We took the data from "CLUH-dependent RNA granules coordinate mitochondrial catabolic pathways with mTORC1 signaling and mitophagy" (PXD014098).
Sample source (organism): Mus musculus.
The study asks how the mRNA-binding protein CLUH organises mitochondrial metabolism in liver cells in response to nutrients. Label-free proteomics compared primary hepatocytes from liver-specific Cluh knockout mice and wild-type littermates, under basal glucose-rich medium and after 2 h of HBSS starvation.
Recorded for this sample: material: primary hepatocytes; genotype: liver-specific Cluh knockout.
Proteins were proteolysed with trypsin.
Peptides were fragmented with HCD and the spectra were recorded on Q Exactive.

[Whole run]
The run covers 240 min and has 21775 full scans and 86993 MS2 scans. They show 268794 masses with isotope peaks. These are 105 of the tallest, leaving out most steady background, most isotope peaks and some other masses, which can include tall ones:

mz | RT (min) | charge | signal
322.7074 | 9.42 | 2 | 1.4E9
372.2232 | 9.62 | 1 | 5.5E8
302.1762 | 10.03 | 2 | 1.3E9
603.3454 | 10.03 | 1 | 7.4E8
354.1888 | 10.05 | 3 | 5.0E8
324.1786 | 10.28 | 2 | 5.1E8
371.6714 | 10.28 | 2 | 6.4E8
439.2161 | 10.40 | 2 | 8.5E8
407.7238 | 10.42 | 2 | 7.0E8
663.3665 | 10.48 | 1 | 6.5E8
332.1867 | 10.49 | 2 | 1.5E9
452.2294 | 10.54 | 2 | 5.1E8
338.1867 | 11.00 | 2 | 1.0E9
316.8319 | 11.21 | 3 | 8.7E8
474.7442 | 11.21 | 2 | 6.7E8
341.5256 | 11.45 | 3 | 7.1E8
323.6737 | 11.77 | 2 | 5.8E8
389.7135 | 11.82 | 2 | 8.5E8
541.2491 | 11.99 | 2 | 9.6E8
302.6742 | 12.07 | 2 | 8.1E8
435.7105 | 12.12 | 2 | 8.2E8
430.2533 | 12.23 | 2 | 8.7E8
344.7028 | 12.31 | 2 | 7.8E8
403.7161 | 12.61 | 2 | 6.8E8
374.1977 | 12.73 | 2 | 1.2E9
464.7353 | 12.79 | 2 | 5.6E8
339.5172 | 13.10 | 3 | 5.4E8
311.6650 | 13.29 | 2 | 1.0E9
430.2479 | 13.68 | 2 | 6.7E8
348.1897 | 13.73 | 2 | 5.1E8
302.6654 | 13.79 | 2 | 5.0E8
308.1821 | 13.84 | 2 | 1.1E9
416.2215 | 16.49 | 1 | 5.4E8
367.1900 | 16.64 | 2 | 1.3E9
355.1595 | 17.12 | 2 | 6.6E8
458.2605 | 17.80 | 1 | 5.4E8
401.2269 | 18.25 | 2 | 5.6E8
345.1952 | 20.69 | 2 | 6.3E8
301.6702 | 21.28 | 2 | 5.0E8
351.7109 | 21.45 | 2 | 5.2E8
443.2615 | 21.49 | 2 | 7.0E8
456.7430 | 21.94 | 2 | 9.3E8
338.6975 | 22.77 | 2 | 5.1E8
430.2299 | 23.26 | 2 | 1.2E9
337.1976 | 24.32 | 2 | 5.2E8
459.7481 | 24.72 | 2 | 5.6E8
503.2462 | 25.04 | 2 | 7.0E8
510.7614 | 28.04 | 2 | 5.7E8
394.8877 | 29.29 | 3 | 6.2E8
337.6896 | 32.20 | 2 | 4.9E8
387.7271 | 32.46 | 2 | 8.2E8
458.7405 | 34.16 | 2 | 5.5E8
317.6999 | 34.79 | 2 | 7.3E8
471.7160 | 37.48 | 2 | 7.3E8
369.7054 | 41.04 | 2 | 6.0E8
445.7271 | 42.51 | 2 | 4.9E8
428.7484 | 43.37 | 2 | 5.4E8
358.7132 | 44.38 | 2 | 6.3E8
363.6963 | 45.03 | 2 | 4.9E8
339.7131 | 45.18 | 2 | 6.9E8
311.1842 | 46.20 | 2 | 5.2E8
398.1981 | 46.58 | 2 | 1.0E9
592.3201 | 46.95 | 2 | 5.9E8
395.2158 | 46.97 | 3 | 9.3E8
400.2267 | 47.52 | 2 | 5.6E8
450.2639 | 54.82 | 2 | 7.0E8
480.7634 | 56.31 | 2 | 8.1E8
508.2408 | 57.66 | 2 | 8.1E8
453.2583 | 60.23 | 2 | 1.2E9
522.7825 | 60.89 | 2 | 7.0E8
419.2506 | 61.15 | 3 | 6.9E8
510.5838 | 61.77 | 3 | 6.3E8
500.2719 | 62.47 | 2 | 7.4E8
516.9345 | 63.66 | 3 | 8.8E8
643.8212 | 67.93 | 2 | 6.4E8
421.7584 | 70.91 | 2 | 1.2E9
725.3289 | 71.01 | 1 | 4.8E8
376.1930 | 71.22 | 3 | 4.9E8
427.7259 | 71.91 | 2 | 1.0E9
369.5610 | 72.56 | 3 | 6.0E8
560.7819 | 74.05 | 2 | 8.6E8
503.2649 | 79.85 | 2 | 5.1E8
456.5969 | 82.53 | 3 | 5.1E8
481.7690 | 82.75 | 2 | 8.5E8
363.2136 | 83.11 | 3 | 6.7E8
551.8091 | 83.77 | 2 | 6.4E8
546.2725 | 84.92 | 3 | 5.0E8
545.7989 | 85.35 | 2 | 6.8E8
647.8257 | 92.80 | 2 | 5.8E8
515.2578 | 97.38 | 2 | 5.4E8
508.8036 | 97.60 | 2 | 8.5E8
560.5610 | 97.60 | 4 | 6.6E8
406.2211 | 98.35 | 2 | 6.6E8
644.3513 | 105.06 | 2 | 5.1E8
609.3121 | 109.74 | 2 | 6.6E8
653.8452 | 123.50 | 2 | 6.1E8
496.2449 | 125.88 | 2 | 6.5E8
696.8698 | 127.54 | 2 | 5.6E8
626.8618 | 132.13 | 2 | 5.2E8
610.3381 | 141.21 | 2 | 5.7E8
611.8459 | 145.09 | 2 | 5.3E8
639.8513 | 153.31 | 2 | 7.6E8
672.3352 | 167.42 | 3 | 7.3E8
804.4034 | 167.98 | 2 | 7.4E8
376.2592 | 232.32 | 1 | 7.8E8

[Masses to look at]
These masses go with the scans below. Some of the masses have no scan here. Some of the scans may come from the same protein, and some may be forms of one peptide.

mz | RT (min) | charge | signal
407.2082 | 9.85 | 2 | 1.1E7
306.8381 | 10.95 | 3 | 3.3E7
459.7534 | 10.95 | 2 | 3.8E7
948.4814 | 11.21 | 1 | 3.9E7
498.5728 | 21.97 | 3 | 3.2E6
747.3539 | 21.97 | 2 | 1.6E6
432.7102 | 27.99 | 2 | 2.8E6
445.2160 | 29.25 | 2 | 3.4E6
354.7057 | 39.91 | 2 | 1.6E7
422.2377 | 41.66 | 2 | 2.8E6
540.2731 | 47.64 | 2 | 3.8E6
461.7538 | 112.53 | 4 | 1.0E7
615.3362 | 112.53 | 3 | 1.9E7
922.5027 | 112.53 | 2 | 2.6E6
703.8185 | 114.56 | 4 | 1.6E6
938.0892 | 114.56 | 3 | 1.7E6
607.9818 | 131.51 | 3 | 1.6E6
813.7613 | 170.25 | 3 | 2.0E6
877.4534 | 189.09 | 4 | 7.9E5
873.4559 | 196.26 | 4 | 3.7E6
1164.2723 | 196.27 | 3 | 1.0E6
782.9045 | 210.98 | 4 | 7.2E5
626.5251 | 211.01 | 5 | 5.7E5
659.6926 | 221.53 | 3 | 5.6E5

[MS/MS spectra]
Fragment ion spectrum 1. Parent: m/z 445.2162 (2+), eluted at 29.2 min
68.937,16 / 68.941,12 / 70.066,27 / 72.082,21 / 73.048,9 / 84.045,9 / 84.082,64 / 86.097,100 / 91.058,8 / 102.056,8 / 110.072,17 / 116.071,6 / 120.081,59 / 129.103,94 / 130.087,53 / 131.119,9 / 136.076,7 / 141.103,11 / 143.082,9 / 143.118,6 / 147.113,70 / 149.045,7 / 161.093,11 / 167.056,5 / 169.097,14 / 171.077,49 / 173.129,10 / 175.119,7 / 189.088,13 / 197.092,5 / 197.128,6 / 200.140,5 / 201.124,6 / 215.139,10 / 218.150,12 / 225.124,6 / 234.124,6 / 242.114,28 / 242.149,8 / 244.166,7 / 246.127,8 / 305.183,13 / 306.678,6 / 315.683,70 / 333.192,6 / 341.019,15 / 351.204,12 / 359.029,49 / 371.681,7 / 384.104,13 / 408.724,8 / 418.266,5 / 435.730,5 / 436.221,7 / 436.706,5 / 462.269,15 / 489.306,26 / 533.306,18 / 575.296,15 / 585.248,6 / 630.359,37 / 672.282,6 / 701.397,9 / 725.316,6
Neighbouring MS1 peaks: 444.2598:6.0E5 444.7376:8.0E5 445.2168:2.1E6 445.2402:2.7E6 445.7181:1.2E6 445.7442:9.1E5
Assignment: not identified

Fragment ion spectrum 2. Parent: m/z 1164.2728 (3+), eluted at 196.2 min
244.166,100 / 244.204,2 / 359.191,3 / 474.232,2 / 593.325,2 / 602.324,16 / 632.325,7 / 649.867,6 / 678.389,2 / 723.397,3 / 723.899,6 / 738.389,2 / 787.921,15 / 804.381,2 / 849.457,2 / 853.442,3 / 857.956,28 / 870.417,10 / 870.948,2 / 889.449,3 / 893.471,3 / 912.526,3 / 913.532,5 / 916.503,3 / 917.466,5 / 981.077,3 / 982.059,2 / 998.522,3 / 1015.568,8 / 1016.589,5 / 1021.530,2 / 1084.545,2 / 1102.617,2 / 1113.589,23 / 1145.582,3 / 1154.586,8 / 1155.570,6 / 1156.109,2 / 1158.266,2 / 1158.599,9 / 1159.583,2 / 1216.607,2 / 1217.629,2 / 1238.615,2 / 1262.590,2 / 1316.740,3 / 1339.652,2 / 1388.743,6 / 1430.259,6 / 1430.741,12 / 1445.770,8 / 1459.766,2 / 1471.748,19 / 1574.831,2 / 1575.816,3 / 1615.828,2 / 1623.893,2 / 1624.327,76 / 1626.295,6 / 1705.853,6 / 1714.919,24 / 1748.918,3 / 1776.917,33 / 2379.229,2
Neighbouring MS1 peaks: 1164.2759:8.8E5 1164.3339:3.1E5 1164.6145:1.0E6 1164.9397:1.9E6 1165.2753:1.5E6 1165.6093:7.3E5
Assignment: MLLRYPAAVSTLEEMAPGTAFKPVIGDSSVDPK
Assignment confidence: 0.99
Other possibilities: -
Fragment assignments: y2 at 244.17 | y3 at 359.19 | b11-H2O²⁺ at 593.33 | b11²⁺ at 602.32 | y6 at 632.33 | b12-H2O²⁺ at 649.87 | b13²⁺ at 723.40 | b14²⁺ at 787.92 | y8 at 804.38 | y17-NH3²⁺ at 849.46 | b15²⁺ at 853.44 | y17²⁺ at 857.96 | y18²⁺ at 893.47 | b8 at 916.50 | y9 at 917.47 | y10-H2O at 998.52 | b9 at 1015.57 | b10 at 1102.62 | y11 at 1113.59 | prec-H2O³⁺ at 1158.27 | prec-NH3³⁺ at 1158.60 | y24²⁺ at 1238.62 | b12 at 1316.74 | y13 at 1388.74 | b27²⁺ at 1430.26 | b13 at 1445.77 | y14 at 1459.77 | b14 at 1574.83 | b31-NH3²⁺ at 1615.83 | b31²⁺ at 1624.33 | b15 at 1705.85 | y17 at 1714.92 | a16 at 1748.92 | b16 at 1776.92

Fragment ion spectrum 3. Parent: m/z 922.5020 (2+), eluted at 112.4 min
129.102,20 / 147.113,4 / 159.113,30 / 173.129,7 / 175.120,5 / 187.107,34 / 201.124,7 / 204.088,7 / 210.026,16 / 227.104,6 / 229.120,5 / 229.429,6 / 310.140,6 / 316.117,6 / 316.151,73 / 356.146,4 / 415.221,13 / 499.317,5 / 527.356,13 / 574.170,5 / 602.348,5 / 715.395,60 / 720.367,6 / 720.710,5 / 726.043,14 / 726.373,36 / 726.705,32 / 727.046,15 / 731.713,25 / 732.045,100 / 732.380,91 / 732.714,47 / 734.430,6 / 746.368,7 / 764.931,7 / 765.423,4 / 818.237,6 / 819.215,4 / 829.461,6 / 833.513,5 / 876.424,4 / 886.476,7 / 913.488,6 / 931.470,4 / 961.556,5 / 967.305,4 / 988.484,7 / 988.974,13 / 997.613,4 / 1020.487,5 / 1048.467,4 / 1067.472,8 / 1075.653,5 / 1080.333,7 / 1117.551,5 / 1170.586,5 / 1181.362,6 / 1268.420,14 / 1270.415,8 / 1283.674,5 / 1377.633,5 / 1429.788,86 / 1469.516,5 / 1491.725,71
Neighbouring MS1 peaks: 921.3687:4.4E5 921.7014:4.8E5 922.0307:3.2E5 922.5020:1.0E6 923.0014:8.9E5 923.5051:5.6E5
Assignment: SVEVPEELQVHSHLLK
Assignment confidence: 0.99
Other possibilities: -
Fragment assignments: y1-H2O at 129.10 | y1 at 147.11 | a2 at 159.11 | b2 at 187.11 | b3 at 316.15 | internal-PEE at 356.15 | b4 at 415.22 | y10²⁺ at 602.35 | y12²⁺ at 715.40 | y6 at 734.43 | y13²⁺ at 764.93 | y14²⁺ at 829.46 | y7 at 833.51 | prec-H2O²⁺ at 913.49 | y8 at 961.56 | y12 at 1429.79

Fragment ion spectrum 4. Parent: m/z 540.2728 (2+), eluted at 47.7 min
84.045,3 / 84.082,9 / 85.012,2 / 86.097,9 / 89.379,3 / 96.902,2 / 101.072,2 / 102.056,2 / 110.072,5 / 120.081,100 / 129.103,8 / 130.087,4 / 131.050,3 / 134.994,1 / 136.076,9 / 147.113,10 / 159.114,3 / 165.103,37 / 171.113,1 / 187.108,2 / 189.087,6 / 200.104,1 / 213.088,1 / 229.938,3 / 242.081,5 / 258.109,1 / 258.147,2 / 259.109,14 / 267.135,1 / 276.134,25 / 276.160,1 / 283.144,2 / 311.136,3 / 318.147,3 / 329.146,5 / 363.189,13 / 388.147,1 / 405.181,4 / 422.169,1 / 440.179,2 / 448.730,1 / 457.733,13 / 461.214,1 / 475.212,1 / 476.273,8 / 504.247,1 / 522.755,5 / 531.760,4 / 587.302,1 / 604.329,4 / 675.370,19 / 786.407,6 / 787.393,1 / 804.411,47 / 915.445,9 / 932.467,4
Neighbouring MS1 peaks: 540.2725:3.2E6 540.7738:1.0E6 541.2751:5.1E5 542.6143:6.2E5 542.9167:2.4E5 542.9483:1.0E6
Assignment: FQEAQLSEK
Assignment confidence: 0.99
Other possibilities: -
Fragment assignments: imm(E-H2O) at 84.05 | imm(K-NH3) at 84.08 | imm(L/I) at 86.10 | imm(Q) at 101.07 | imm(E) at 102.06 | imm(F) at 120.08 | y1-H2O at 129.10 | y1-NH3 at 130.09 | y1 at 147.11 | internal-AQ at 200.10 | internal-QE at 258.11 | y2-H2O at 258.15 | b2-NH3 at 259.11 | b2 at 276.13 | y2 at 276.16 | internal-QEA-H2O at 311.14 | internal-QEA at 329.15 | y3 at 363.19 | b3-NH3 at 388.15 | b3 at 405.18 | y8-H2O²⁺ at 457.73 | y4 at 476.27 | prec-NH3²⁺ at 531.76 | y5-NH3 at 587.30 | y5 at 604.33 | y6 at 675.37 | y7-H2O at 786.41 | y7-NH3 at 787.39 | y7 at 804.41 | y8-NH3 at 915.45 | y8 at 932.47

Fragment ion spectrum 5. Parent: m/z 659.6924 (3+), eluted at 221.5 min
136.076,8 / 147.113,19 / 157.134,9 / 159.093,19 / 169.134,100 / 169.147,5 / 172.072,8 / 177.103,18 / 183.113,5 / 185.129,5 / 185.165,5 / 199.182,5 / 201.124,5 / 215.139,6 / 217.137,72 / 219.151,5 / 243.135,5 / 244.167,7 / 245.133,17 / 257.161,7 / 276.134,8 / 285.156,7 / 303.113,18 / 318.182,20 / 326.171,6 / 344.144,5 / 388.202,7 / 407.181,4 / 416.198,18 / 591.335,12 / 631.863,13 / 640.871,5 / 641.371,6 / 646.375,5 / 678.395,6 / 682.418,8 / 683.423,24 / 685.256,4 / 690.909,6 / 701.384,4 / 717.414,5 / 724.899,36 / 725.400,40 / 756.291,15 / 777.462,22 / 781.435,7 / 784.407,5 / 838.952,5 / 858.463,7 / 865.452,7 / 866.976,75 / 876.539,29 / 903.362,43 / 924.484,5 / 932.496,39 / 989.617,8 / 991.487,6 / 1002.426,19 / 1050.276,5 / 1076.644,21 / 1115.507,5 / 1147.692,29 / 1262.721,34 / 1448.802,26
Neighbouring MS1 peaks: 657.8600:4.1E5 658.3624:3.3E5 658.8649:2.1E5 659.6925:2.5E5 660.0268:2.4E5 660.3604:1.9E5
Assignment: IMGNIWDASLVVERVFK
Assignment confidence: 0.99
Other possibilities: -
Fragment assignments: y1 at 147.11 | imm(W) at 159.09 | internal-GN at 172.07 | internal-SL-H2O at 183.11 | internal-SL at 201.12 | a2 at 217.14 | b2 at 245.13 | internal-GNI at 285.16 | internal-MGN at 303.11 | a4 at 388.20 | b4 at 416.20 | y11²⁺ at 631.86 | y5 at 678.40 | y12²⁺ at 724.90 | y12²⁺ isotope at 725.40 | y6 at 777.46 | y13²⁺ at 781.44 | b14-NH3²⁺ at 784.41 | y15-NH3²⁺ at 858.46 | y15²⁺ at 866.98 | y7 at 876.54 | y16²⁺ at 932.50 | y8 at 989.62 | y9 at 1076.64 | y10 at 1147.69 | y11 at 1262.72 | y12 at 1448.80

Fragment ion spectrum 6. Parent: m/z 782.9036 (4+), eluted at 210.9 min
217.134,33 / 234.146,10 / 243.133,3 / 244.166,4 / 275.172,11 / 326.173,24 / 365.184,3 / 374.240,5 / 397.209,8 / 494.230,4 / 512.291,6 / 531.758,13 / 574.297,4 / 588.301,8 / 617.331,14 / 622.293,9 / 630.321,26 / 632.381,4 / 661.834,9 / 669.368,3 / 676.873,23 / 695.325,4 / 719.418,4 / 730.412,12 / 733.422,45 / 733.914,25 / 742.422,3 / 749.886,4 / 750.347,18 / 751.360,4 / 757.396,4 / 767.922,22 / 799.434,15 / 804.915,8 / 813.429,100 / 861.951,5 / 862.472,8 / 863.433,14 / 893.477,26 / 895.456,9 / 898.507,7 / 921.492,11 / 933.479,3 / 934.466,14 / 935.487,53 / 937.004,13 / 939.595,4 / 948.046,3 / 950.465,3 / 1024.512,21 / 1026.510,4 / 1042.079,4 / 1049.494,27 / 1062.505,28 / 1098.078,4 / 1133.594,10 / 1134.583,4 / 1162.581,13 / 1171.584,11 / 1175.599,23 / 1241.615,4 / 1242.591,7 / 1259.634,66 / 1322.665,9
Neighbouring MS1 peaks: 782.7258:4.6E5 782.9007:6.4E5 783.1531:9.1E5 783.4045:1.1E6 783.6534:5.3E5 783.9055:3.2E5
Assignment: KHDFAIIRLEELC[Carbamidomethyl]PFPLDALQQEMSK
Assignment confidence: 0.99
Other possibilities: -
Fragment assignments: y2 at 234.15 | internal-LE at 243.13 | internal-PLD at 326.17 | y3 at 365.18 | internal-PLDA at 397.21 | y4 at 494.23 | y5 at 622.29 | y11²⁺ at 630.32 | b11²⁺ at 676.87 | b12²⁺ at 733.42 | y6 at 750.35 | b13-NH3²⁺ at 804.92 | b13²⁺ at 813.43 | b14²⁺ at 861.95 | y7 at 863.43 | y8 at 934.47 | b15²⁺ at 935.49 | y9 at 1049.49 | b18²⁺ at 1098.08 | b19²⁺ at 1133.59 | y10 at 1162.58 | y11-H2O at 1241.62 | y11 at 1259.63

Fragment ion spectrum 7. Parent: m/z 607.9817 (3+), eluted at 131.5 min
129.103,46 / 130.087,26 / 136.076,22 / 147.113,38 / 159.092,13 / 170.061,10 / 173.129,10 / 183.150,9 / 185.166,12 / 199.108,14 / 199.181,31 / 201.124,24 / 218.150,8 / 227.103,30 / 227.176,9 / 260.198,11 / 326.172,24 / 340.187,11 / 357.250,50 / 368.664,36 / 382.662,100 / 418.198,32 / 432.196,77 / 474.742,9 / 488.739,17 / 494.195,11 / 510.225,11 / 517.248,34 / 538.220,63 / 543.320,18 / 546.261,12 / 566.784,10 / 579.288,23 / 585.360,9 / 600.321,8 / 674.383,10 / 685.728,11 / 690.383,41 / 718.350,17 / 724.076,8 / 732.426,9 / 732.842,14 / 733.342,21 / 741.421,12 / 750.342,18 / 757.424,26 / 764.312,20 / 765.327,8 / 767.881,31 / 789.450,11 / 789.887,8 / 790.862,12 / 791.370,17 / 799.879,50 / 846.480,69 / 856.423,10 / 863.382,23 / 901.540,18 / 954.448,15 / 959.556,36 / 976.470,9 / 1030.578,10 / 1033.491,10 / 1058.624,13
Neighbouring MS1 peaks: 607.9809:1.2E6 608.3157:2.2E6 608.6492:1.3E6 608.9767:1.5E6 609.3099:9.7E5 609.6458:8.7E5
Assignment: C[Pyro-carbamidomethyl]RTHPEVIGVFGEPLK
Assignment confidence: 0.70
Other possibilities: -
Fragment assignments: y1-H2O at 129.10 | y1-NH3 at 130.09 | y1 at 147.11 | internal-PE-CO at 199.11 | internal-PE at 227.10 | y2 at 260.20 | internal-PEV at 326.17 | internal-EPL at 340.19 | y3 at 357.25 | b6²⁺ at 382.66 | b7²⁺ at 432.20 | b8²⁺ at 488.74 | a4 at 510.23 | b9²⁺ at 517.25 | b4 at 538.22 | y5 at 543.32 | b10²⁺ at 566.78 | y6 at 690.38 | b13²⁺ at 733.34 | b6 at 764.31 | y7 at 789.45 | y8 at 846.48 | b7 at 863.38 | y9 at 959.56 | b8 at 976.47 | b9 at 1033.49 | y10 at 1058.62

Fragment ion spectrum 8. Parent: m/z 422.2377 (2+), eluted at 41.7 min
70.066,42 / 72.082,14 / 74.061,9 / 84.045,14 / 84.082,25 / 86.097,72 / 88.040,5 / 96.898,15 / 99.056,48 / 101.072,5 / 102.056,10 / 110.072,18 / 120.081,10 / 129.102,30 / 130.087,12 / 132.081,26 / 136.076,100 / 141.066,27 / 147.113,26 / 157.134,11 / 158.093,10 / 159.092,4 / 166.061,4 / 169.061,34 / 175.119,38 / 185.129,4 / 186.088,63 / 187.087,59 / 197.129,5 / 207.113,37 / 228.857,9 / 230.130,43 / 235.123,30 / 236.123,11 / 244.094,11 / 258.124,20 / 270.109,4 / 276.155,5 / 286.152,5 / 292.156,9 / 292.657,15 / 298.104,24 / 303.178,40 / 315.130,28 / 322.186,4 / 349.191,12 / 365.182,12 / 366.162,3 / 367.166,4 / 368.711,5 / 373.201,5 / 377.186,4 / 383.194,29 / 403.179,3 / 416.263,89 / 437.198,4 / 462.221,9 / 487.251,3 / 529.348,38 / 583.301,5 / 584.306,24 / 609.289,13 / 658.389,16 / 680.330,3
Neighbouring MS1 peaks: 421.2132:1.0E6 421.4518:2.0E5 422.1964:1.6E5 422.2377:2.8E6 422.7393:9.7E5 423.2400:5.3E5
Assignment: ANELLQR
Assignment confidence: 0.65
Other possibilities: ANEILQR (prob. 0.15)
These differ only by I and L, which have the same mass.
Fragment assignments, assuming the first: imm(E-H2O) at 84.05 | imm(L/I) at 86.10 | imm(Q) at 101.07 | imm(E) at 102.06 | a2 at 158.09 | b2-NH3 at 169.06 | y1 at 175.12 | b2 at 186.09 | y2-NH3 at 286.15 | b3-NH3 at 298.10 | y2 at 303.18 | b3 at 315.13 | y3 at 416.26 | y4 at 529.35 | y5 at 658.39

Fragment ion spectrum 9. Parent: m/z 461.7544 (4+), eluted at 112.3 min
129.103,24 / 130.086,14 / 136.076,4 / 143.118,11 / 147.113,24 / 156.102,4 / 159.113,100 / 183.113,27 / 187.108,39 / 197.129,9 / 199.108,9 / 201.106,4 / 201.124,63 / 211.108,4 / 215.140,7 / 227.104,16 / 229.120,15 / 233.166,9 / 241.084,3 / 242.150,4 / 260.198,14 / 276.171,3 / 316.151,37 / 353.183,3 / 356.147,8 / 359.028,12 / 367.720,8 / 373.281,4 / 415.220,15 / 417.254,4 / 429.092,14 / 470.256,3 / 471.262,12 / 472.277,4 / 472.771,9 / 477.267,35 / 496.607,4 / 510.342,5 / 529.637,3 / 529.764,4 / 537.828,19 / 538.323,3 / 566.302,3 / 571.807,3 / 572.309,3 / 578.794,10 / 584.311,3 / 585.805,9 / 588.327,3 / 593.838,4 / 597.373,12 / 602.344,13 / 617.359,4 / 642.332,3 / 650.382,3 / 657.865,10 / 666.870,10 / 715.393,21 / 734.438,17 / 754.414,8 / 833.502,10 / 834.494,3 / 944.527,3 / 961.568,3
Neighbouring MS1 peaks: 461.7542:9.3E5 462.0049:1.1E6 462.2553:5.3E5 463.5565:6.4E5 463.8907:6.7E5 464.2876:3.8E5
Same neutral mass as scan 3, at another charge and at about the same time. Recurring here: that scan's b3, b4, y1, y6, y7, y8, y10²⁺ and y12²⁺.
Assignment: SVEVPEELQVHSHLLK
Assignment confidence: 0.99
Other possibilities: -
Fragment assignments: y1-H2O at 129.10 | y1-NH3 at 130.09 | y1 at 147.11 | a2 at 159.11 | b2 at 187.11 | internal-VP at 197.13 | internal-PE-CO at 199.11 | internal-VE-CO at 201.12 | internal-VE-H2O at 211.11 | internal-PE at 227.10 | internal-VE at 229.12 | internal-LQ at 242.15 | y2 at 260.20 | b3 at 316.15 | internal-PEE at 356.15 | y6²⁺ at 367.72 | y3 at 373.28 | b4 at 415.22 | y7²⁺ at 417.25 | y8-H2O²⁺ at 472.28 | y8-NH3²⁺ at 472.77 | y12³⁺ at 477.27 | y4 at 510.34 | y9²⁺ at 537.83 | y10-NH3²⁺ at 593.84 | y5 at 597.37 | y10²⁺ at 602.34 | y11-H2O²⁺ at 657.87 | y11²⁺ at 666.87 | y12²⁺ at 715.39 | y6 at 734.44 | y7 at 833.50 | y8-NH3 at 944.53 | y8 at 961.57

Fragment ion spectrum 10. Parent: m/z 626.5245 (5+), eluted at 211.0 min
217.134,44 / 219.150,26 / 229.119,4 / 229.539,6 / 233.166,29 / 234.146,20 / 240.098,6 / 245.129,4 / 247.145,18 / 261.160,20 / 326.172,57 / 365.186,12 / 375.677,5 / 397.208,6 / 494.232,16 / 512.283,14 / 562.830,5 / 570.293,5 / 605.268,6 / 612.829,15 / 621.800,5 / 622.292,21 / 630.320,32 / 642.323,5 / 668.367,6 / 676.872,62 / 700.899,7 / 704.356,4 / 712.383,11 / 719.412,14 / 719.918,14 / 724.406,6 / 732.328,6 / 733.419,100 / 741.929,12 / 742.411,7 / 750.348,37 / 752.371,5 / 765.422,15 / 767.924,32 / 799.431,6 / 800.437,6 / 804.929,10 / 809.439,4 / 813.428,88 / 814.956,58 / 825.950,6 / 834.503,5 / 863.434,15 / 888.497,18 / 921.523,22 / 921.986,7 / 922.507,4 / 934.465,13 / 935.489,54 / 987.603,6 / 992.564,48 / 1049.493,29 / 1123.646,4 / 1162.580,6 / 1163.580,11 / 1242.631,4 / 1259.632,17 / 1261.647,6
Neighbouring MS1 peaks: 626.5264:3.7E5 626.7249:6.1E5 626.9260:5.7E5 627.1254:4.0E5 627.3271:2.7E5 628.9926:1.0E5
The same neutral mass as scan 6, at another charge and at about the same time. Recurring here: scan 6's y5, y6, y7, y8, y9, y10, y11 and y11²⁺.
Assignment: KHDFAIIRLEELC[Carbamidomethyl]PFPLDALQQEMSK
Assignment confidence: 0.99
Other possibilities: -
Fragment assignments: internal-PF-CO at 217.13 | internal-LD at 229.12 | y2 at 234.15 | internal-PF at 245.13 | internal-PLD at 326.17 | y3 at 365.19 | y6²⁺ at 375.68 | internal-PLDA at 397.21 | y4 at 494.23 | internal-PFPLD at 570.29 | y5-NH3 at 605.27 | y11-NH3²⁺ at 621.80 | y5 at 622.29 | y11²⁺ at 630.32 | b11-NH3²⁺ at 668.37 | b11²⁺ at 676.87 | b6 at 712.38 | b12-H2O²⁺ at 724.41 | y6-H2O at 732.33 | b12²⁺ at 733.42 | y6 at 750.35 | b13²⁺ at 813.43 | y7 at 863.43 | y8 at 934.47 | b15²⁺ at 935.49 | y9 at 1049.49 | y10 at 1162.58 | y11 at 1259.63

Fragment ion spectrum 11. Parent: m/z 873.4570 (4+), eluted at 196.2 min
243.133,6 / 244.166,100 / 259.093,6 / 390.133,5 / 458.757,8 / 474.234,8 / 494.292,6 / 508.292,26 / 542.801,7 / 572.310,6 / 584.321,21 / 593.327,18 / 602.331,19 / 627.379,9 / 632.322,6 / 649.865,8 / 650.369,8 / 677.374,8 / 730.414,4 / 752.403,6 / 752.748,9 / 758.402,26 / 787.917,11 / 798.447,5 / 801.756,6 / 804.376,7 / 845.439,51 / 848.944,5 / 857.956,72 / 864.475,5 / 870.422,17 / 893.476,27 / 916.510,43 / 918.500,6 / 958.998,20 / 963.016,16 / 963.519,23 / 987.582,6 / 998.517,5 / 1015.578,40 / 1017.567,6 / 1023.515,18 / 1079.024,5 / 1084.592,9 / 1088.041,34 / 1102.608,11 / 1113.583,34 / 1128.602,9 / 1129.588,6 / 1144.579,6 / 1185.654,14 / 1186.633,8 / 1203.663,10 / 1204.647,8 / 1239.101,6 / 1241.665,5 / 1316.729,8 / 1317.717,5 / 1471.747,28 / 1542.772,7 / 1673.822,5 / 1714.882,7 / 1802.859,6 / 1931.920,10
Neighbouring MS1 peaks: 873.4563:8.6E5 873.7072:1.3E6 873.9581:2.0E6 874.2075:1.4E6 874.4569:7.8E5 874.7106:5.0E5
The same neutral mass as scan 2, in a different charge state and at about the same time. Recurring here: scan 2's b12, b14²⁺, y2, y6, y8, y11, y17²⁺ and y18²⁺.
Assignment: MLLRYPAAVSTLEEMAPGTAFKPVIGDSSVDPK
Assignment confidence: 0.90
Other possibilities: -
Fragment assignments: internal-LE at 243.13 | y2 at 244.17 | internal-EE at 259.09 | internal-EEM at 390.13 | b8²⁺ at 458.76 | internal-PGTAF at 474.23 | b9²⁺ at 508.29 | b10-H2O²⁺ at 542.80 | y17³⁺ at 572.31 | b11-H2O²⁺ at 593.33 | b11²⁺ at 602.33 | y6 at 632.32 | b12-H2O²⁺ at 649.87 | b12-NH3²⁺ at 650.37 | b5 at 677.37 | b14²⁺ at 787.92 | y8 at 804.38 | y17-H2O²⁺ at 848.94 | y17²⁺ at 857.96 | y18²⁺ at 893.48 | b8 at 916.51 | y19²⁺ at 959.00 | a9 at 987.58 | y10-H2O at 998.52 | b9 at 1015.58 | y20²⁺ at 1023.52 | y21-H2O²⁺ at 1079.02 | b10-H2O at 1084.59 | y21²⁺ at 1088.04 | b10 at 1102.61 | y11 at 1113.58 | y22²⁺ at 1144.58 | b11-H2O at 1185.65 | b11-NH3 at 1186.63 | b11 at 1203.66 | y12 at 1241.67 | b12 at 1316.73

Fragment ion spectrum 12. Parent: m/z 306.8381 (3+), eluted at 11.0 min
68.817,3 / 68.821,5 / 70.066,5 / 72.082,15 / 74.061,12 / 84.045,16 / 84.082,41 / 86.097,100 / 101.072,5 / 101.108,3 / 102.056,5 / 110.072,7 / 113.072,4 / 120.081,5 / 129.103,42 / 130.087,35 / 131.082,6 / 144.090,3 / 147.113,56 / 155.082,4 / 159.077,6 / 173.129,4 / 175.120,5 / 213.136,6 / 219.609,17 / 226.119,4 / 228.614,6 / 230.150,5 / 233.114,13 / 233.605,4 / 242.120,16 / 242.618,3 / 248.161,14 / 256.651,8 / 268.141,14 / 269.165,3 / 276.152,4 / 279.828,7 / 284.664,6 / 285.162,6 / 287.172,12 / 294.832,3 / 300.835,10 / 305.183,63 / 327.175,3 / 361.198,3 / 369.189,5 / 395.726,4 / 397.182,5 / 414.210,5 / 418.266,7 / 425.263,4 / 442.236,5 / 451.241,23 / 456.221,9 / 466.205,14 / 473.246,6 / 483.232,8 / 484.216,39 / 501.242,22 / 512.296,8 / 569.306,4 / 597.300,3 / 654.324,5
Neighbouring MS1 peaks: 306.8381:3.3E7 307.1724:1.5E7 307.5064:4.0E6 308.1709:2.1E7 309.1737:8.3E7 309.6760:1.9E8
Assignment: QRESLGTK
Assignment confidence: 0.99
Other possibilities: -
Fragment assignments: y1²⁺ at 74.06 | imm(E-H2O) at 84.05 | imm(K-NH3) at 84.08 | imm(L/I) at 86.10 | a1 at 101.07 | imm(K) at 101.11 | imm(E) at 102.06 | y1-H2O at 129.10 | y1-NH3 at 130.09 | internal-GT-CO at 131.08 | y3-H2O²⁺ at 144.09 | y1 at 147.11 | internal-GT at 159.08 | y2-H2O at 230.15 | b4-H2O²⁺ at 242.12 | y2 at 248.16 | b2-NH3 at 268.14 | y3-H2O at 287.17 | prec-H2O³⁺ at 300.84 | y3 at 305.18 | b6-H2O²⁺ at 327.18 | y7²⁺ at 395.73 | b3-NH3 at 397.18 | b3 at 414.21 | y4 at 418.27 | a4 at 473.25 | b4-H2O at 483.23 | b4-NH3 at 484.22 | b4 at 501.24 | b5-NH3 at 597.30 | b6-NH3 at 654.32

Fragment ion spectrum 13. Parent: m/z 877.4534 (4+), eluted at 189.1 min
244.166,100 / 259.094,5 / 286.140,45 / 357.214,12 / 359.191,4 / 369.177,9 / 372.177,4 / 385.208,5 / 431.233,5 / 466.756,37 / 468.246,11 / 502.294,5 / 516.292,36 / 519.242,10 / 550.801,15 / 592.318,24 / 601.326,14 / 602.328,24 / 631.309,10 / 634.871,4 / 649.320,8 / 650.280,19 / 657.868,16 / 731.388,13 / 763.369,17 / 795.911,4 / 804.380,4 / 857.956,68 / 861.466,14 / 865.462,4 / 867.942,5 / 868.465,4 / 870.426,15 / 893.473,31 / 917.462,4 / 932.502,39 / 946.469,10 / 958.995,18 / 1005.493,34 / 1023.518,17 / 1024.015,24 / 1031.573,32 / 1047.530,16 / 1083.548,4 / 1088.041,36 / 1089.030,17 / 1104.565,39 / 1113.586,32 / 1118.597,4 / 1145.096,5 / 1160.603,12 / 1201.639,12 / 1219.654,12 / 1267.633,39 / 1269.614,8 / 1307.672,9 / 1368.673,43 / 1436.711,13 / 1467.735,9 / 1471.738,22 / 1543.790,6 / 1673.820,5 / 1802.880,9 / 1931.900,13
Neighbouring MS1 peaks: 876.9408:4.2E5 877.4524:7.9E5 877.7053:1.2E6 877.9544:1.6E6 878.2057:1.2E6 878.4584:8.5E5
Against scan 11, this peptide measures about 15.99 Da heavier. Shared peaks include scan 11's y2, y8, y11, y17²⁺, y18²⁺, y19²⁺, y20²⁺ and y21²⁺. Moved by the same mass, divided by the ion's charge: scan 11's b8 to 932.50, b8²⁺ to 466.76, b9 to 1031.57, b9²⁺ to 516.29, b10 to 1118.60.
Assignment: M[Oxidation]LLRYPAAVSTLEEMAPGTAFKPVIGDSSVDPK
Assignment confidence: 0.90
Other possibilities: -
Fragment assignments: y2 at 244.17 | internal-EE at 259.09 | internal-IGD at 286.14 | y3 at 359.19 | internal-LEE at 372.18 | internal-VIGD at 385.21 | b7²⁺ at 431.23 | b8²⁺ at 466.76 | b9²⁺ at 516.29 | b10-H2O²⁺ at 550.80 | b11-H2O²⁺ at 601.33 | internal-PGTAFK at 602.33 | b12-H2O²⁺ at 657.87 | b13²⁺ at 731.39 | b14²⁺ at 795.91 | y8 at 804.38 | y17²⁺ at 857.96 | b7 at 861.47 | y18²⁺ at 893.47 | y9 at 917.46 | b8 at 932.50 | y19²⁺ at 959.00 | y20²⁺ at 1023.52 | y20²⁺ isotope at 1024.02 | b9 at 1031.57 | y21²⁺ at 1088.04 | y11 at 1113.59 | b10 at 1118.60 | b11-H2O at 1201.64 | b11 at 1219.65 | y15-NH3 at 1543.79

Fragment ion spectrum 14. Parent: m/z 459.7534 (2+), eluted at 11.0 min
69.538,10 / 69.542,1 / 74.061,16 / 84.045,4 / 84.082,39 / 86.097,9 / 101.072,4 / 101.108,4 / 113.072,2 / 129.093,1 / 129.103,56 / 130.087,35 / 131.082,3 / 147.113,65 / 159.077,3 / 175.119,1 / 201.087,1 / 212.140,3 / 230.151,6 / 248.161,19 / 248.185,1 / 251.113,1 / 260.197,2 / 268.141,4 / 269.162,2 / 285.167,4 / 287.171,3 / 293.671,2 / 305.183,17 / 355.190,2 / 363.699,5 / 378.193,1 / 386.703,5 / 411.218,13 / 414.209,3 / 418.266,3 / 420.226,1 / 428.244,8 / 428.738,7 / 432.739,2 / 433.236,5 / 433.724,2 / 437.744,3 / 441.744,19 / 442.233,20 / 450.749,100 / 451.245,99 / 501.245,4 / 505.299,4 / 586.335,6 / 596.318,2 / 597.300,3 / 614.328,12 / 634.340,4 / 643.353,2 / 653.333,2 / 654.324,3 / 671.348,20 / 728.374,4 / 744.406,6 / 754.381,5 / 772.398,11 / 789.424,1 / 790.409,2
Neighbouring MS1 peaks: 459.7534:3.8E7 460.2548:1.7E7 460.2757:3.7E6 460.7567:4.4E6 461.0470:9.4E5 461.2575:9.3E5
Same neutral mass as scan 12, in a different charge state and at about the same time. The peaks in common include scan 12's b3, b4, y1, y2, y3 and y4.
Assignment: QRESLGTK
Assignment confidence: 0.99
Other possibilities: -
Fragment assignments: imm(T) at 74.06 | imm(E-H2O) at 84.05 | imm(K-NH3) at 84.08 | imm(L/I) at 86.10 | a1 at 101.07 | imm(K) at 101.11 | y1-H2O at 129.10 | y1-NH3 at 130.09 | internal-GT-CO at 131.08 | y1 at 147.11 | internal-GT at 159.08 | y2-H2O at 230.15 | y2 at 248.16 | b2-NH3 at 268.14 | b2 at 285.17 | y3-H2O at 287.17 | y3 at 305.18 | b7-NH3²⁺ at 378.19 | b7²⁺ at 386.70 | b3 at 414.21 | y4 at 418.27 | prec-H2O²⁺ at 450.75 | prec-NH3²⁺ at 451.25 | b4 at 501.25 | y5 at 505.30 | a5 at 586.34 | b5-H2O at 596.32 | b5-NH3 at 597.30 | b5 at 614.33 | y6 at 634.34 | a6 at 643.35 | b6-H2O at 653.33 | b6-NH3 at 654.32 | b6 at 671.35 | a7 at 744.41 | b7-H2O at 754.38 | b7 at 772.40

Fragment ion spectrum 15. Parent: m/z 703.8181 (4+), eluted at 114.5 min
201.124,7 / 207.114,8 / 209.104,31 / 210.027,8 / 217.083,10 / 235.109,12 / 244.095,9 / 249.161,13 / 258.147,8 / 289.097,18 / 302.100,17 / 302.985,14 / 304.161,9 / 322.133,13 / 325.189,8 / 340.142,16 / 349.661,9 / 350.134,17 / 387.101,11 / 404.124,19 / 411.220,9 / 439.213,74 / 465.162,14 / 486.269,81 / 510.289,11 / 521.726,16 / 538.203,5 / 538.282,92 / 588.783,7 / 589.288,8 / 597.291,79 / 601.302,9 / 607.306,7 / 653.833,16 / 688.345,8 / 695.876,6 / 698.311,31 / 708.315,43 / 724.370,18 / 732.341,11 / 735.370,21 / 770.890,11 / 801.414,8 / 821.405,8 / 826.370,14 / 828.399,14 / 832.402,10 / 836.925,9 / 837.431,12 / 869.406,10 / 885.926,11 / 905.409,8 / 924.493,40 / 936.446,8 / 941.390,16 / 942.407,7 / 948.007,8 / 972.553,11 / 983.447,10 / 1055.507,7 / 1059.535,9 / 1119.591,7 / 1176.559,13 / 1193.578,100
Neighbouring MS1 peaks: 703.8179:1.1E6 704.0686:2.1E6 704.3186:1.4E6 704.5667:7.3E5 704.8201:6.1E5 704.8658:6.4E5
Assignment: HAMVVC[Carbamidomethyl]QDTDDAYIPLNHMDPNQK
Assignment confidence: 0.99
Other possibilities: -
Fragment assignments: internal-AY-CO at 207.11 | b2 at 209.10 | internal-DT at 217.08 | internal-AY at 235.11 | internal-QD at 244.10 | y2-NH3 at 258.15 | internal-C[Carbamidomethyl]Q at 289.10 | internal-DDA at 302.10 | b3-H2O at 322.13 | internal-PLN at 325.19 | b3 at 340.14 | b6²⁺ at 349.66 | internal-DAY at 350.13 | internal-C[Carbamidomethyl]QD at 404.12 | a4 at 411.22 | b4 at 439.21 | internal-DDAY at 465.16 | y4 at 486.27 | a5 at 510.29 | b9²⁺ at 521.73 | b5 at 538.28 | y10-NH3²⁺ at 588.78 | y10-NH3²⁺ isotope at 589.29 | y10²⁺ at 597.29 | y5 at 601.30 | y11²⁺ at 653.83 | b6 at 698.31 | internal-PLNHMD at 708.32 | y6 at 732.34 | y12²⁺ at 735.37 | y13²⁺ at 770.89 | b7 at 826.37 | y14²⁺ at 828.40 | y7 at 869.41 | y15²⁺ at 885.93 | y16²⁺ at 936.45 | b8 at 941.39 | y8 at 983.45 | y10-NH3 at 1176.56 | y10 at 1193.58

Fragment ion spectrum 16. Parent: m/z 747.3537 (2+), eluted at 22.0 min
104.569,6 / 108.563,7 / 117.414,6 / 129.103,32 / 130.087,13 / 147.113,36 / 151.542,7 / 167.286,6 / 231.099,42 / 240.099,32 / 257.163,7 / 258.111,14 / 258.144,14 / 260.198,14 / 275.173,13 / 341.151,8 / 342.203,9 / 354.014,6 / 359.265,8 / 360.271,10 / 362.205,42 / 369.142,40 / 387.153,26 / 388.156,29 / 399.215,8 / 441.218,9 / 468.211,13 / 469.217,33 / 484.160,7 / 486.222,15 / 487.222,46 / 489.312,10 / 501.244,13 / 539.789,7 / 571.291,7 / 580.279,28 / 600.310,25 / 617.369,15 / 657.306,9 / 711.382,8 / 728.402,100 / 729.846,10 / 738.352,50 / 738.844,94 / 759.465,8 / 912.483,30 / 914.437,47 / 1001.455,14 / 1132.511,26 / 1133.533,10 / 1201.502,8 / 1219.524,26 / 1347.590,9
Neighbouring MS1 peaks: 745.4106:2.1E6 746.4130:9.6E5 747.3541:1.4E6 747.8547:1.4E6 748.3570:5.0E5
Assignment: NQREETGVSMSQK
Assignment confidence: 0.99
Other possibilities: -
Fragment assignments: y1-H2O at 129.10 | y1-NH3 at 130.09 | y1 at 147.11 | y2-H2O at 257.16 | y2-NH3 at 258.14 | y2 at 275.17 | y3 at 362.21 | b3 at 399.22 | b9²⁺ at 501.24 | y5 at 580.28 | b5 at 657.31 | prec-H2O²⁺ at 738.35 | prec-NH3²⁺ at 738.84 | b8 at 914.44 | b9 at 1001.46 | b10 at 1132.51 | b11 at 1219.52 | b12 at 1347.59

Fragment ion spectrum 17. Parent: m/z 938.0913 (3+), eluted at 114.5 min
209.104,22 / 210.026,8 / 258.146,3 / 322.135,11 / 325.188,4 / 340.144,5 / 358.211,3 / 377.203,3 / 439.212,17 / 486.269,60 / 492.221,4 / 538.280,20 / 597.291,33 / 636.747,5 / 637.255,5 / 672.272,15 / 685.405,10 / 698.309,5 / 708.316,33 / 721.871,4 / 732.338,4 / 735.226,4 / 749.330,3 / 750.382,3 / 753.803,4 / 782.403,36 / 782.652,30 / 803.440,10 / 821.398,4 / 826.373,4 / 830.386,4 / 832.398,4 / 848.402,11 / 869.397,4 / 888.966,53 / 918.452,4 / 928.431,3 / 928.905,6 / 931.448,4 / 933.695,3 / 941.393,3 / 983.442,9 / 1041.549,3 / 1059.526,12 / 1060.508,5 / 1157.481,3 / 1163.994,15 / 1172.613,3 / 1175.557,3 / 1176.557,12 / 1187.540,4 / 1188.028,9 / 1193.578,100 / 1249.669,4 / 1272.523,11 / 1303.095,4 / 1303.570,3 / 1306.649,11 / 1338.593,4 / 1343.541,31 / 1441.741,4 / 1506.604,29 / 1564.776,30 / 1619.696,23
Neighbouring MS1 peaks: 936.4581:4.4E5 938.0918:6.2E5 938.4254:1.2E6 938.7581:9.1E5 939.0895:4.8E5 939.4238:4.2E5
Same neutral mass as scan 15, at another charge and at about the same time. The peaks in common include that scan's b7, b8, y4, y6, y7, y8, y10 and y10²⁺.
Assignment: HAMVVC[Carbamidomethyl]QDTDDAYIPLNHMDPNQK
Assignment confidence: 0.99
Other possibilities: -
Fragment assignments: b2 at 209.10 | y2-NH3 at 258.15 | b3-H2O at 322.14 | internal-PLN at 325.19 | b3 at 340.14 | b4 at 439.21 | y4 at 486.27 | y8²⁺ at 492.22 | b5 at 538.28 | y10²⁺ at 597.29 | b11²⁺ at 636.75 | b12²⁺ at 672.27 | b6 at 698.31 | internal-PLNHMD at 708.32 | y6 at 732.34 | b13²⁺ at 753.80 | b7 at 826.37 | y7 at 869.40 | b8 at 941.39 | y8 at 983.44 | b10 at 1157.48 | b20²⁺ at 1163.99 | y10-H2O at 1175.56 | y10-NH3 at 1176.56 | y20²⁺ at 1187.54 | y10 at 1193.58 | b11 at 1272.52 | y11 at 1306.65 | b12 at 1343.54 | b13 at 1506.60 | b14 at 1619.70

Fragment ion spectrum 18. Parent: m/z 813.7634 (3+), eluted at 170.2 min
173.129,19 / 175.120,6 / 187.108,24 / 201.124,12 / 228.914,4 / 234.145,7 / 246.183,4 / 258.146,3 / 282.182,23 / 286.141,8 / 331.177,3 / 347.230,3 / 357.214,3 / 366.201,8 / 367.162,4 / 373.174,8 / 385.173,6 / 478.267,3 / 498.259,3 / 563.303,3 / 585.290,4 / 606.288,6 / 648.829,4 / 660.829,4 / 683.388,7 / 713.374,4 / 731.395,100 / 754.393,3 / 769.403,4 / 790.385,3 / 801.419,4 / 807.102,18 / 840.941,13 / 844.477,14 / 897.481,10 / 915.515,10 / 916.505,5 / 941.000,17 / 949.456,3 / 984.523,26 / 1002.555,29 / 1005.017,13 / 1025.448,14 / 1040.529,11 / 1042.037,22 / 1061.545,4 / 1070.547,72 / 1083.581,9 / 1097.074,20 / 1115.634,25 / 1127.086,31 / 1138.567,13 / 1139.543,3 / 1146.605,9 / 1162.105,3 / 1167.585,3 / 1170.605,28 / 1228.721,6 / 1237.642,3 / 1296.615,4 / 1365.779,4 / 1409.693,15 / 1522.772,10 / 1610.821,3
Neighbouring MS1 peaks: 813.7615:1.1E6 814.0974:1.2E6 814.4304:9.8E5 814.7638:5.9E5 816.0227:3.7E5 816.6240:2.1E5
Assignment: VSLGDSSLEADHIISAIPASELSK
Assignment confidence: 0.99
Other possibilities: -
Fragment assignments: internal-SL-CO at 173.13 | b2 at 187.11 | internal-SL at 201.12 | y2 at 234.15 | internal-SLG at 258.15 | b3-H2O at 282.18 | internal-LGD at 286.14 | y3 at 347.23 | b4 at 357.21 | y7²⁺ at 366.20 | internal-SLGD at 373.17 | internal-PASE at 385.17 | internal-PASEL at 498.26 | y5 at 563.30 | internal-PASELS at 585.29 | b12²⁺ at 606.29 | y13²⁺ at 683.39 | y7-H2O at 713.37 | y7 at 731.40 | y16²⁺ at 840.94 | y8 at 844.48 | y17²⁺ at 897.48 | y9 at 915.52 | y18²⁺ at 941.00 | y19²⁺ at 984.52 | y10 at 1002.56 | y20²⁺ at 1042.04 | y21-H2O²⁺ at 1061.55 | y21²⁺ at 1070.55 | y11 at 1115.63 | y22²⁺ at 1127.09 | y23-NH3²⁺ at 1162.11 | y23²⁺ at 1170.61 | y12 at 1228.72 | y13 at 1365.78

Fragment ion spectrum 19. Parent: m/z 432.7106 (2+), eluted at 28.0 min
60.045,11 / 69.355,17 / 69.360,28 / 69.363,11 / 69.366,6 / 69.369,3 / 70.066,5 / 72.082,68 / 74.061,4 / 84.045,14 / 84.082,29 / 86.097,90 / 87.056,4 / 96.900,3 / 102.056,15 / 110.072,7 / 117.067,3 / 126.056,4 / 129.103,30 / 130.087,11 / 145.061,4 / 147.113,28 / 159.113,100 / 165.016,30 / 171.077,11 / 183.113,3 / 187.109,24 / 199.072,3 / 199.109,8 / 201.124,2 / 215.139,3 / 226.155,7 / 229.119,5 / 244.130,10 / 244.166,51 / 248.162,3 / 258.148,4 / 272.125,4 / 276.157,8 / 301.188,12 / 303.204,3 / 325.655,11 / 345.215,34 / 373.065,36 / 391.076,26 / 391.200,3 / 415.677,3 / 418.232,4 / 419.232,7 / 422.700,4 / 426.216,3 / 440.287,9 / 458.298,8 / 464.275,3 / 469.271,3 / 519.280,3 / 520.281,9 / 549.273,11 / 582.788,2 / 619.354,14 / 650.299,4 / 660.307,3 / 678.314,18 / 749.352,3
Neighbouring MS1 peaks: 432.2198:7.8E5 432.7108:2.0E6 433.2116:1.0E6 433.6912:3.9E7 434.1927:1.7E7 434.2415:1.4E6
Assignment: VSGVMDEK
Assignment confidence: 0.25
Other possibilities: -
Fragment assignments: imm(S) at 60.05 | imm(V) at 72.08 | imm(E-H2O) at 84.05 | imm(K-NH3) at 84.08 | imm(E) at 102.06 | y1-H2O at 129.10 | y1-NH3 at 130.09 | y1 at 147.11 | a2 at 159.11 | b2 at 187.11 | b3 at 244.13 | y2-H2O at 258.15 | y2 at 276.16 | y6-H2O at 660.31 | y6 at 678.31

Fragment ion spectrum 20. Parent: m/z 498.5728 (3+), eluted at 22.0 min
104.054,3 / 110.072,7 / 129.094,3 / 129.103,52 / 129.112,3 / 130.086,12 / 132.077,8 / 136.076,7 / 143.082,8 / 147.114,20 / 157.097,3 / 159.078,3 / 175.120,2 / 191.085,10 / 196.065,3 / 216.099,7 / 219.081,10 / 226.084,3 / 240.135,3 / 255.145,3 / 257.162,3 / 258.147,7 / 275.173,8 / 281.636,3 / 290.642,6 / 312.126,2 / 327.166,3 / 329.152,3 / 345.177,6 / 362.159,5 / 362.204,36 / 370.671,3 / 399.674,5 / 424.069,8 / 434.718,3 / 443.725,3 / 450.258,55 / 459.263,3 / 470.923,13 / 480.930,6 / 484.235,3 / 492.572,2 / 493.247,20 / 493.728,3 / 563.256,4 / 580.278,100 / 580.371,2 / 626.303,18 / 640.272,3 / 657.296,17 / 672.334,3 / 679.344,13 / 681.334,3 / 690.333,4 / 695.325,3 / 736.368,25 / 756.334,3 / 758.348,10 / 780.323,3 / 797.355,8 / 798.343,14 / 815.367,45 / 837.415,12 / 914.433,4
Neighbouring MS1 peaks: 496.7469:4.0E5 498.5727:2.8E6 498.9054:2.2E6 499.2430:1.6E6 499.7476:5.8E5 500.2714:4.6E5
Same neutral mass as scan 16, at another charge and at about the same time. Shared peaks include that scan's b5, b8, y1, y2, y3 and y5.
Assignment: NQREETGVSMSQK
Assignment confidence: 0.99
Other possibilities: -
Fragment assignments: imm(M) at 104.05 | y1-H2O at 129.10 | y1-NH3 at 130.09 | y1 at 147.11 | internal-GV at 157.10 | internal-TG at 159.08 | internal-SM-CO at 191.09 | internal-SQ at 216.10 | internal-SM at 219.08 | b2-NH3 at 226.08 | y2-H2O at 257.16 | y2-NH3 at 258.15 | y2 at 275.17 | y5-H2O²⁺ at 281.64 | y5²⁺ at 290.64 | b5²⁺ at 329.15 | y3-NH3 at 345.18 | y3 at 362.20 | b6-H2O²⁺ at 370.67 | b7-NH3²⁺ at 399.67 | prec-H2O³⁺ at 492.57 | y4 at 493.25 | y5-NH3 at 563.26 | y5 at 580.28 | y11²⁺ at 626.30 | b5-NH3 at 640.27 | b5 at 657.30 | y6 at 679.34 | y12-H2O²⁺ at 681.33 | y12²⁺ at 690.33 | y7 at 736.37 | b6 at 758.35 | b7-H2O at 797.36 | b7-NH3 at 798.34 | b7 at 815.37 | y8 at 837.42 | b8 at 914.43

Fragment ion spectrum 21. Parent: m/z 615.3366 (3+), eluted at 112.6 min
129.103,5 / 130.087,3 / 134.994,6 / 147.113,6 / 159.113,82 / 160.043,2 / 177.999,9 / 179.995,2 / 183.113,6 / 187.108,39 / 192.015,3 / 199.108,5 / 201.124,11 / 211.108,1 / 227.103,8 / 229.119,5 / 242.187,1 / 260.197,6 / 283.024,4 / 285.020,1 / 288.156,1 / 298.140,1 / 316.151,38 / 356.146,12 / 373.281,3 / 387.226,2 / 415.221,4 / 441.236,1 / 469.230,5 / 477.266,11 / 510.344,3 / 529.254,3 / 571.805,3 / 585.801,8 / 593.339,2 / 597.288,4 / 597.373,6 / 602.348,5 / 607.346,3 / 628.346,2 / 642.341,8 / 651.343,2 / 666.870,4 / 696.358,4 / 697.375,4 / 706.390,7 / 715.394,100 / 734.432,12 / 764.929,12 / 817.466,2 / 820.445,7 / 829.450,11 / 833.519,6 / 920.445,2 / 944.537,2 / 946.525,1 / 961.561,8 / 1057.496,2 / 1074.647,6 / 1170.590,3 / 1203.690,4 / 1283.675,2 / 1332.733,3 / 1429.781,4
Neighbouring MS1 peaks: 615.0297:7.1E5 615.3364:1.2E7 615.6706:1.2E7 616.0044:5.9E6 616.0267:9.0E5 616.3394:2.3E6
Same neutral mass as scan 9, at another charge and at about the same time. Recurring here: scan 9's y3, y4, y5, y6, y8, y10²⁺, y11²⁺ and y12²⁺.
Assignment: SVEVPEELQVHSHLLK
Assignment confidence: 0.99
Other possibilities: -
Fragment assignments: y1-H2O at 129.10 | y1-NH3 at 130.09 | y1 at 147.11 | a2 at 159.11 | b2 at 187.11 | internal-PE-CO at 199.11 | internal-VE-CO at 201.12 | internal-VE-H2O at 211.11 | internal-PE at 227.10 | internal-VE at 229.12 | y2-H2O at 242.19 | y2 at 260.20 | a3 at 288.16 | b3-H2O at 298.14 | b3 at 316.15 | internal-PEE at 356.15 | y3 at 373.28 | a4 at 387.23 | b4 at 415.22 | internal-PEEL at 469.23 | y4 at 510.34 | y10-H2O²⁺ at 593.34 | internal-PEELQ at 597.29 | y5 at 597.37 | y10²⁺ at 602.35 | y11²⁺ at 666.87 | internal-PEELQV at 696.36 | y12-H2O²⁺ at 706.39 | y12²⁺ at 715.39 | y6 at 734.43 | y13²⁺ at 764.93 | y14-H2O²⁺ at 820.45 | y14²⁺ at 829.45 | y8-NH3 at 944.54 | y8 at 961.56 | y9 at 1074.65 | y10 at 1203.69 | y11 at 1332.73 | y12 at 1429.78

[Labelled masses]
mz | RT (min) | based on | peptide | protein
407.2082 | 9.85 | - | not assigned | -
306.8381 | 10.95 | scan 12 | QRESLGTK | Dhtkd1
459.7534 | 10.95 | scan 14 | QRESLGTK | Dhtkd1
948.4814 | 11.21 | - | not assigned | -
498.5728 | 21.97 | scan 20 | NQREETGVSMSQK | Timm21
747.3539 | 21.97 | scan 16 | NQREETGVSMSQK | Timm21
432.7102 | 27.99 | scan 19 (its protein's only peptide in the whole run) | VSGVMDEK (only a guess) | Marchf10, if the peptide is right (rests on one peptide)
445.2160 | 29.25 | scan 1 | not assigned | -
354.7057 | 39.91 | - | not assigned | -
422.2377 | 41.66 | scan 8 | ANELLQR (I or L uncertain) | Nup155 (or a close relative)
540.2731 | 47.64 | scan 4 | FQEAQLSEK | Nup155
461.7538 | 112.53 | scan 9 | SVEVPEELQVHSHLLK | Dhtkd1
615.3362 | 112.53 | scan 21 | SVEVPEELQVHSHLLK | Dhtkd1
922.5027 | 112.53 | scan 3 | SVEVPEELQVHSHLLK | Dhtkd1
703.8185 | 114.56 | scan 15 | HAMVVC[Carbamidomethyl]QDTDDAYIPLNHMDPNQK | Dhtkd1
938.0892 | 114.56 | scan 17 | HAMVVC[Carbamidomethyl]QDTDDAYIPLNHMDPNQK | Dhtkd1
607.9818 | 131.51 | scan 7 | C[Pyro-carbamidomethyl]RTHPEVIGVFGEPLK (uncertain) | Timm21, if the peptide is right
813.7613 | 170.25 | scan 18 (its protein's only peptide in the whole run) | VSLGDSSLEADHIISAIPASELSK | Ppox (rests on one peptide)
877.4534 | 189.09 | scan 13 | M[Oxidation]LLRYPAAVSTLEEMAPGTAFKPVIGDSSVDPK | Dhtkd1
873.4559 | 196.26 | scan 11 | MLLRYPAAVSTLEEMAPGTAFKPVIGDSSVDPK | Dhtkd1
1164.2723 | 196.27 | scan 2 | MLLRYPAAVSTLEEMAPGTAFKPVIGDSSVDPK | Dhtkd1
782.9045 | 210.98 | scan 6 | KHDFAIIRLEELC[Carbamidomethyl]PFPLDALQQEMSK | Dhtkd1
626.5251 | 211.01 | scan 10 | KHDFAIIRLEELC[Carbamidomethyl]PFPLDALQQEMSK | Dhtkd1
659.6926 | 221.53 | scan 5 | IMGNIWDASLVVERVFK | Nup155

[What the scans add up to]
- Scans 2, 3, 6, 9, 10, 11, 12, 13, 14, 15, 17 and 21: 5 peptides of 2-oxoadipate dehydrogenase complex component E1 (Dhtkd1, A2ATU0). These scans cover residues 539-554, 606-629, 769-801 and 820-853 of its 921 residues.
- Scans 4, 5 and 8: 3 peptides of Nuclear pore complex protein Nup155 (Nup155, Q99P88). These scans cover residues 673-689, 767-775 and 877-883 of its 1391 residues. 1 of the peptides could also come from a close relative.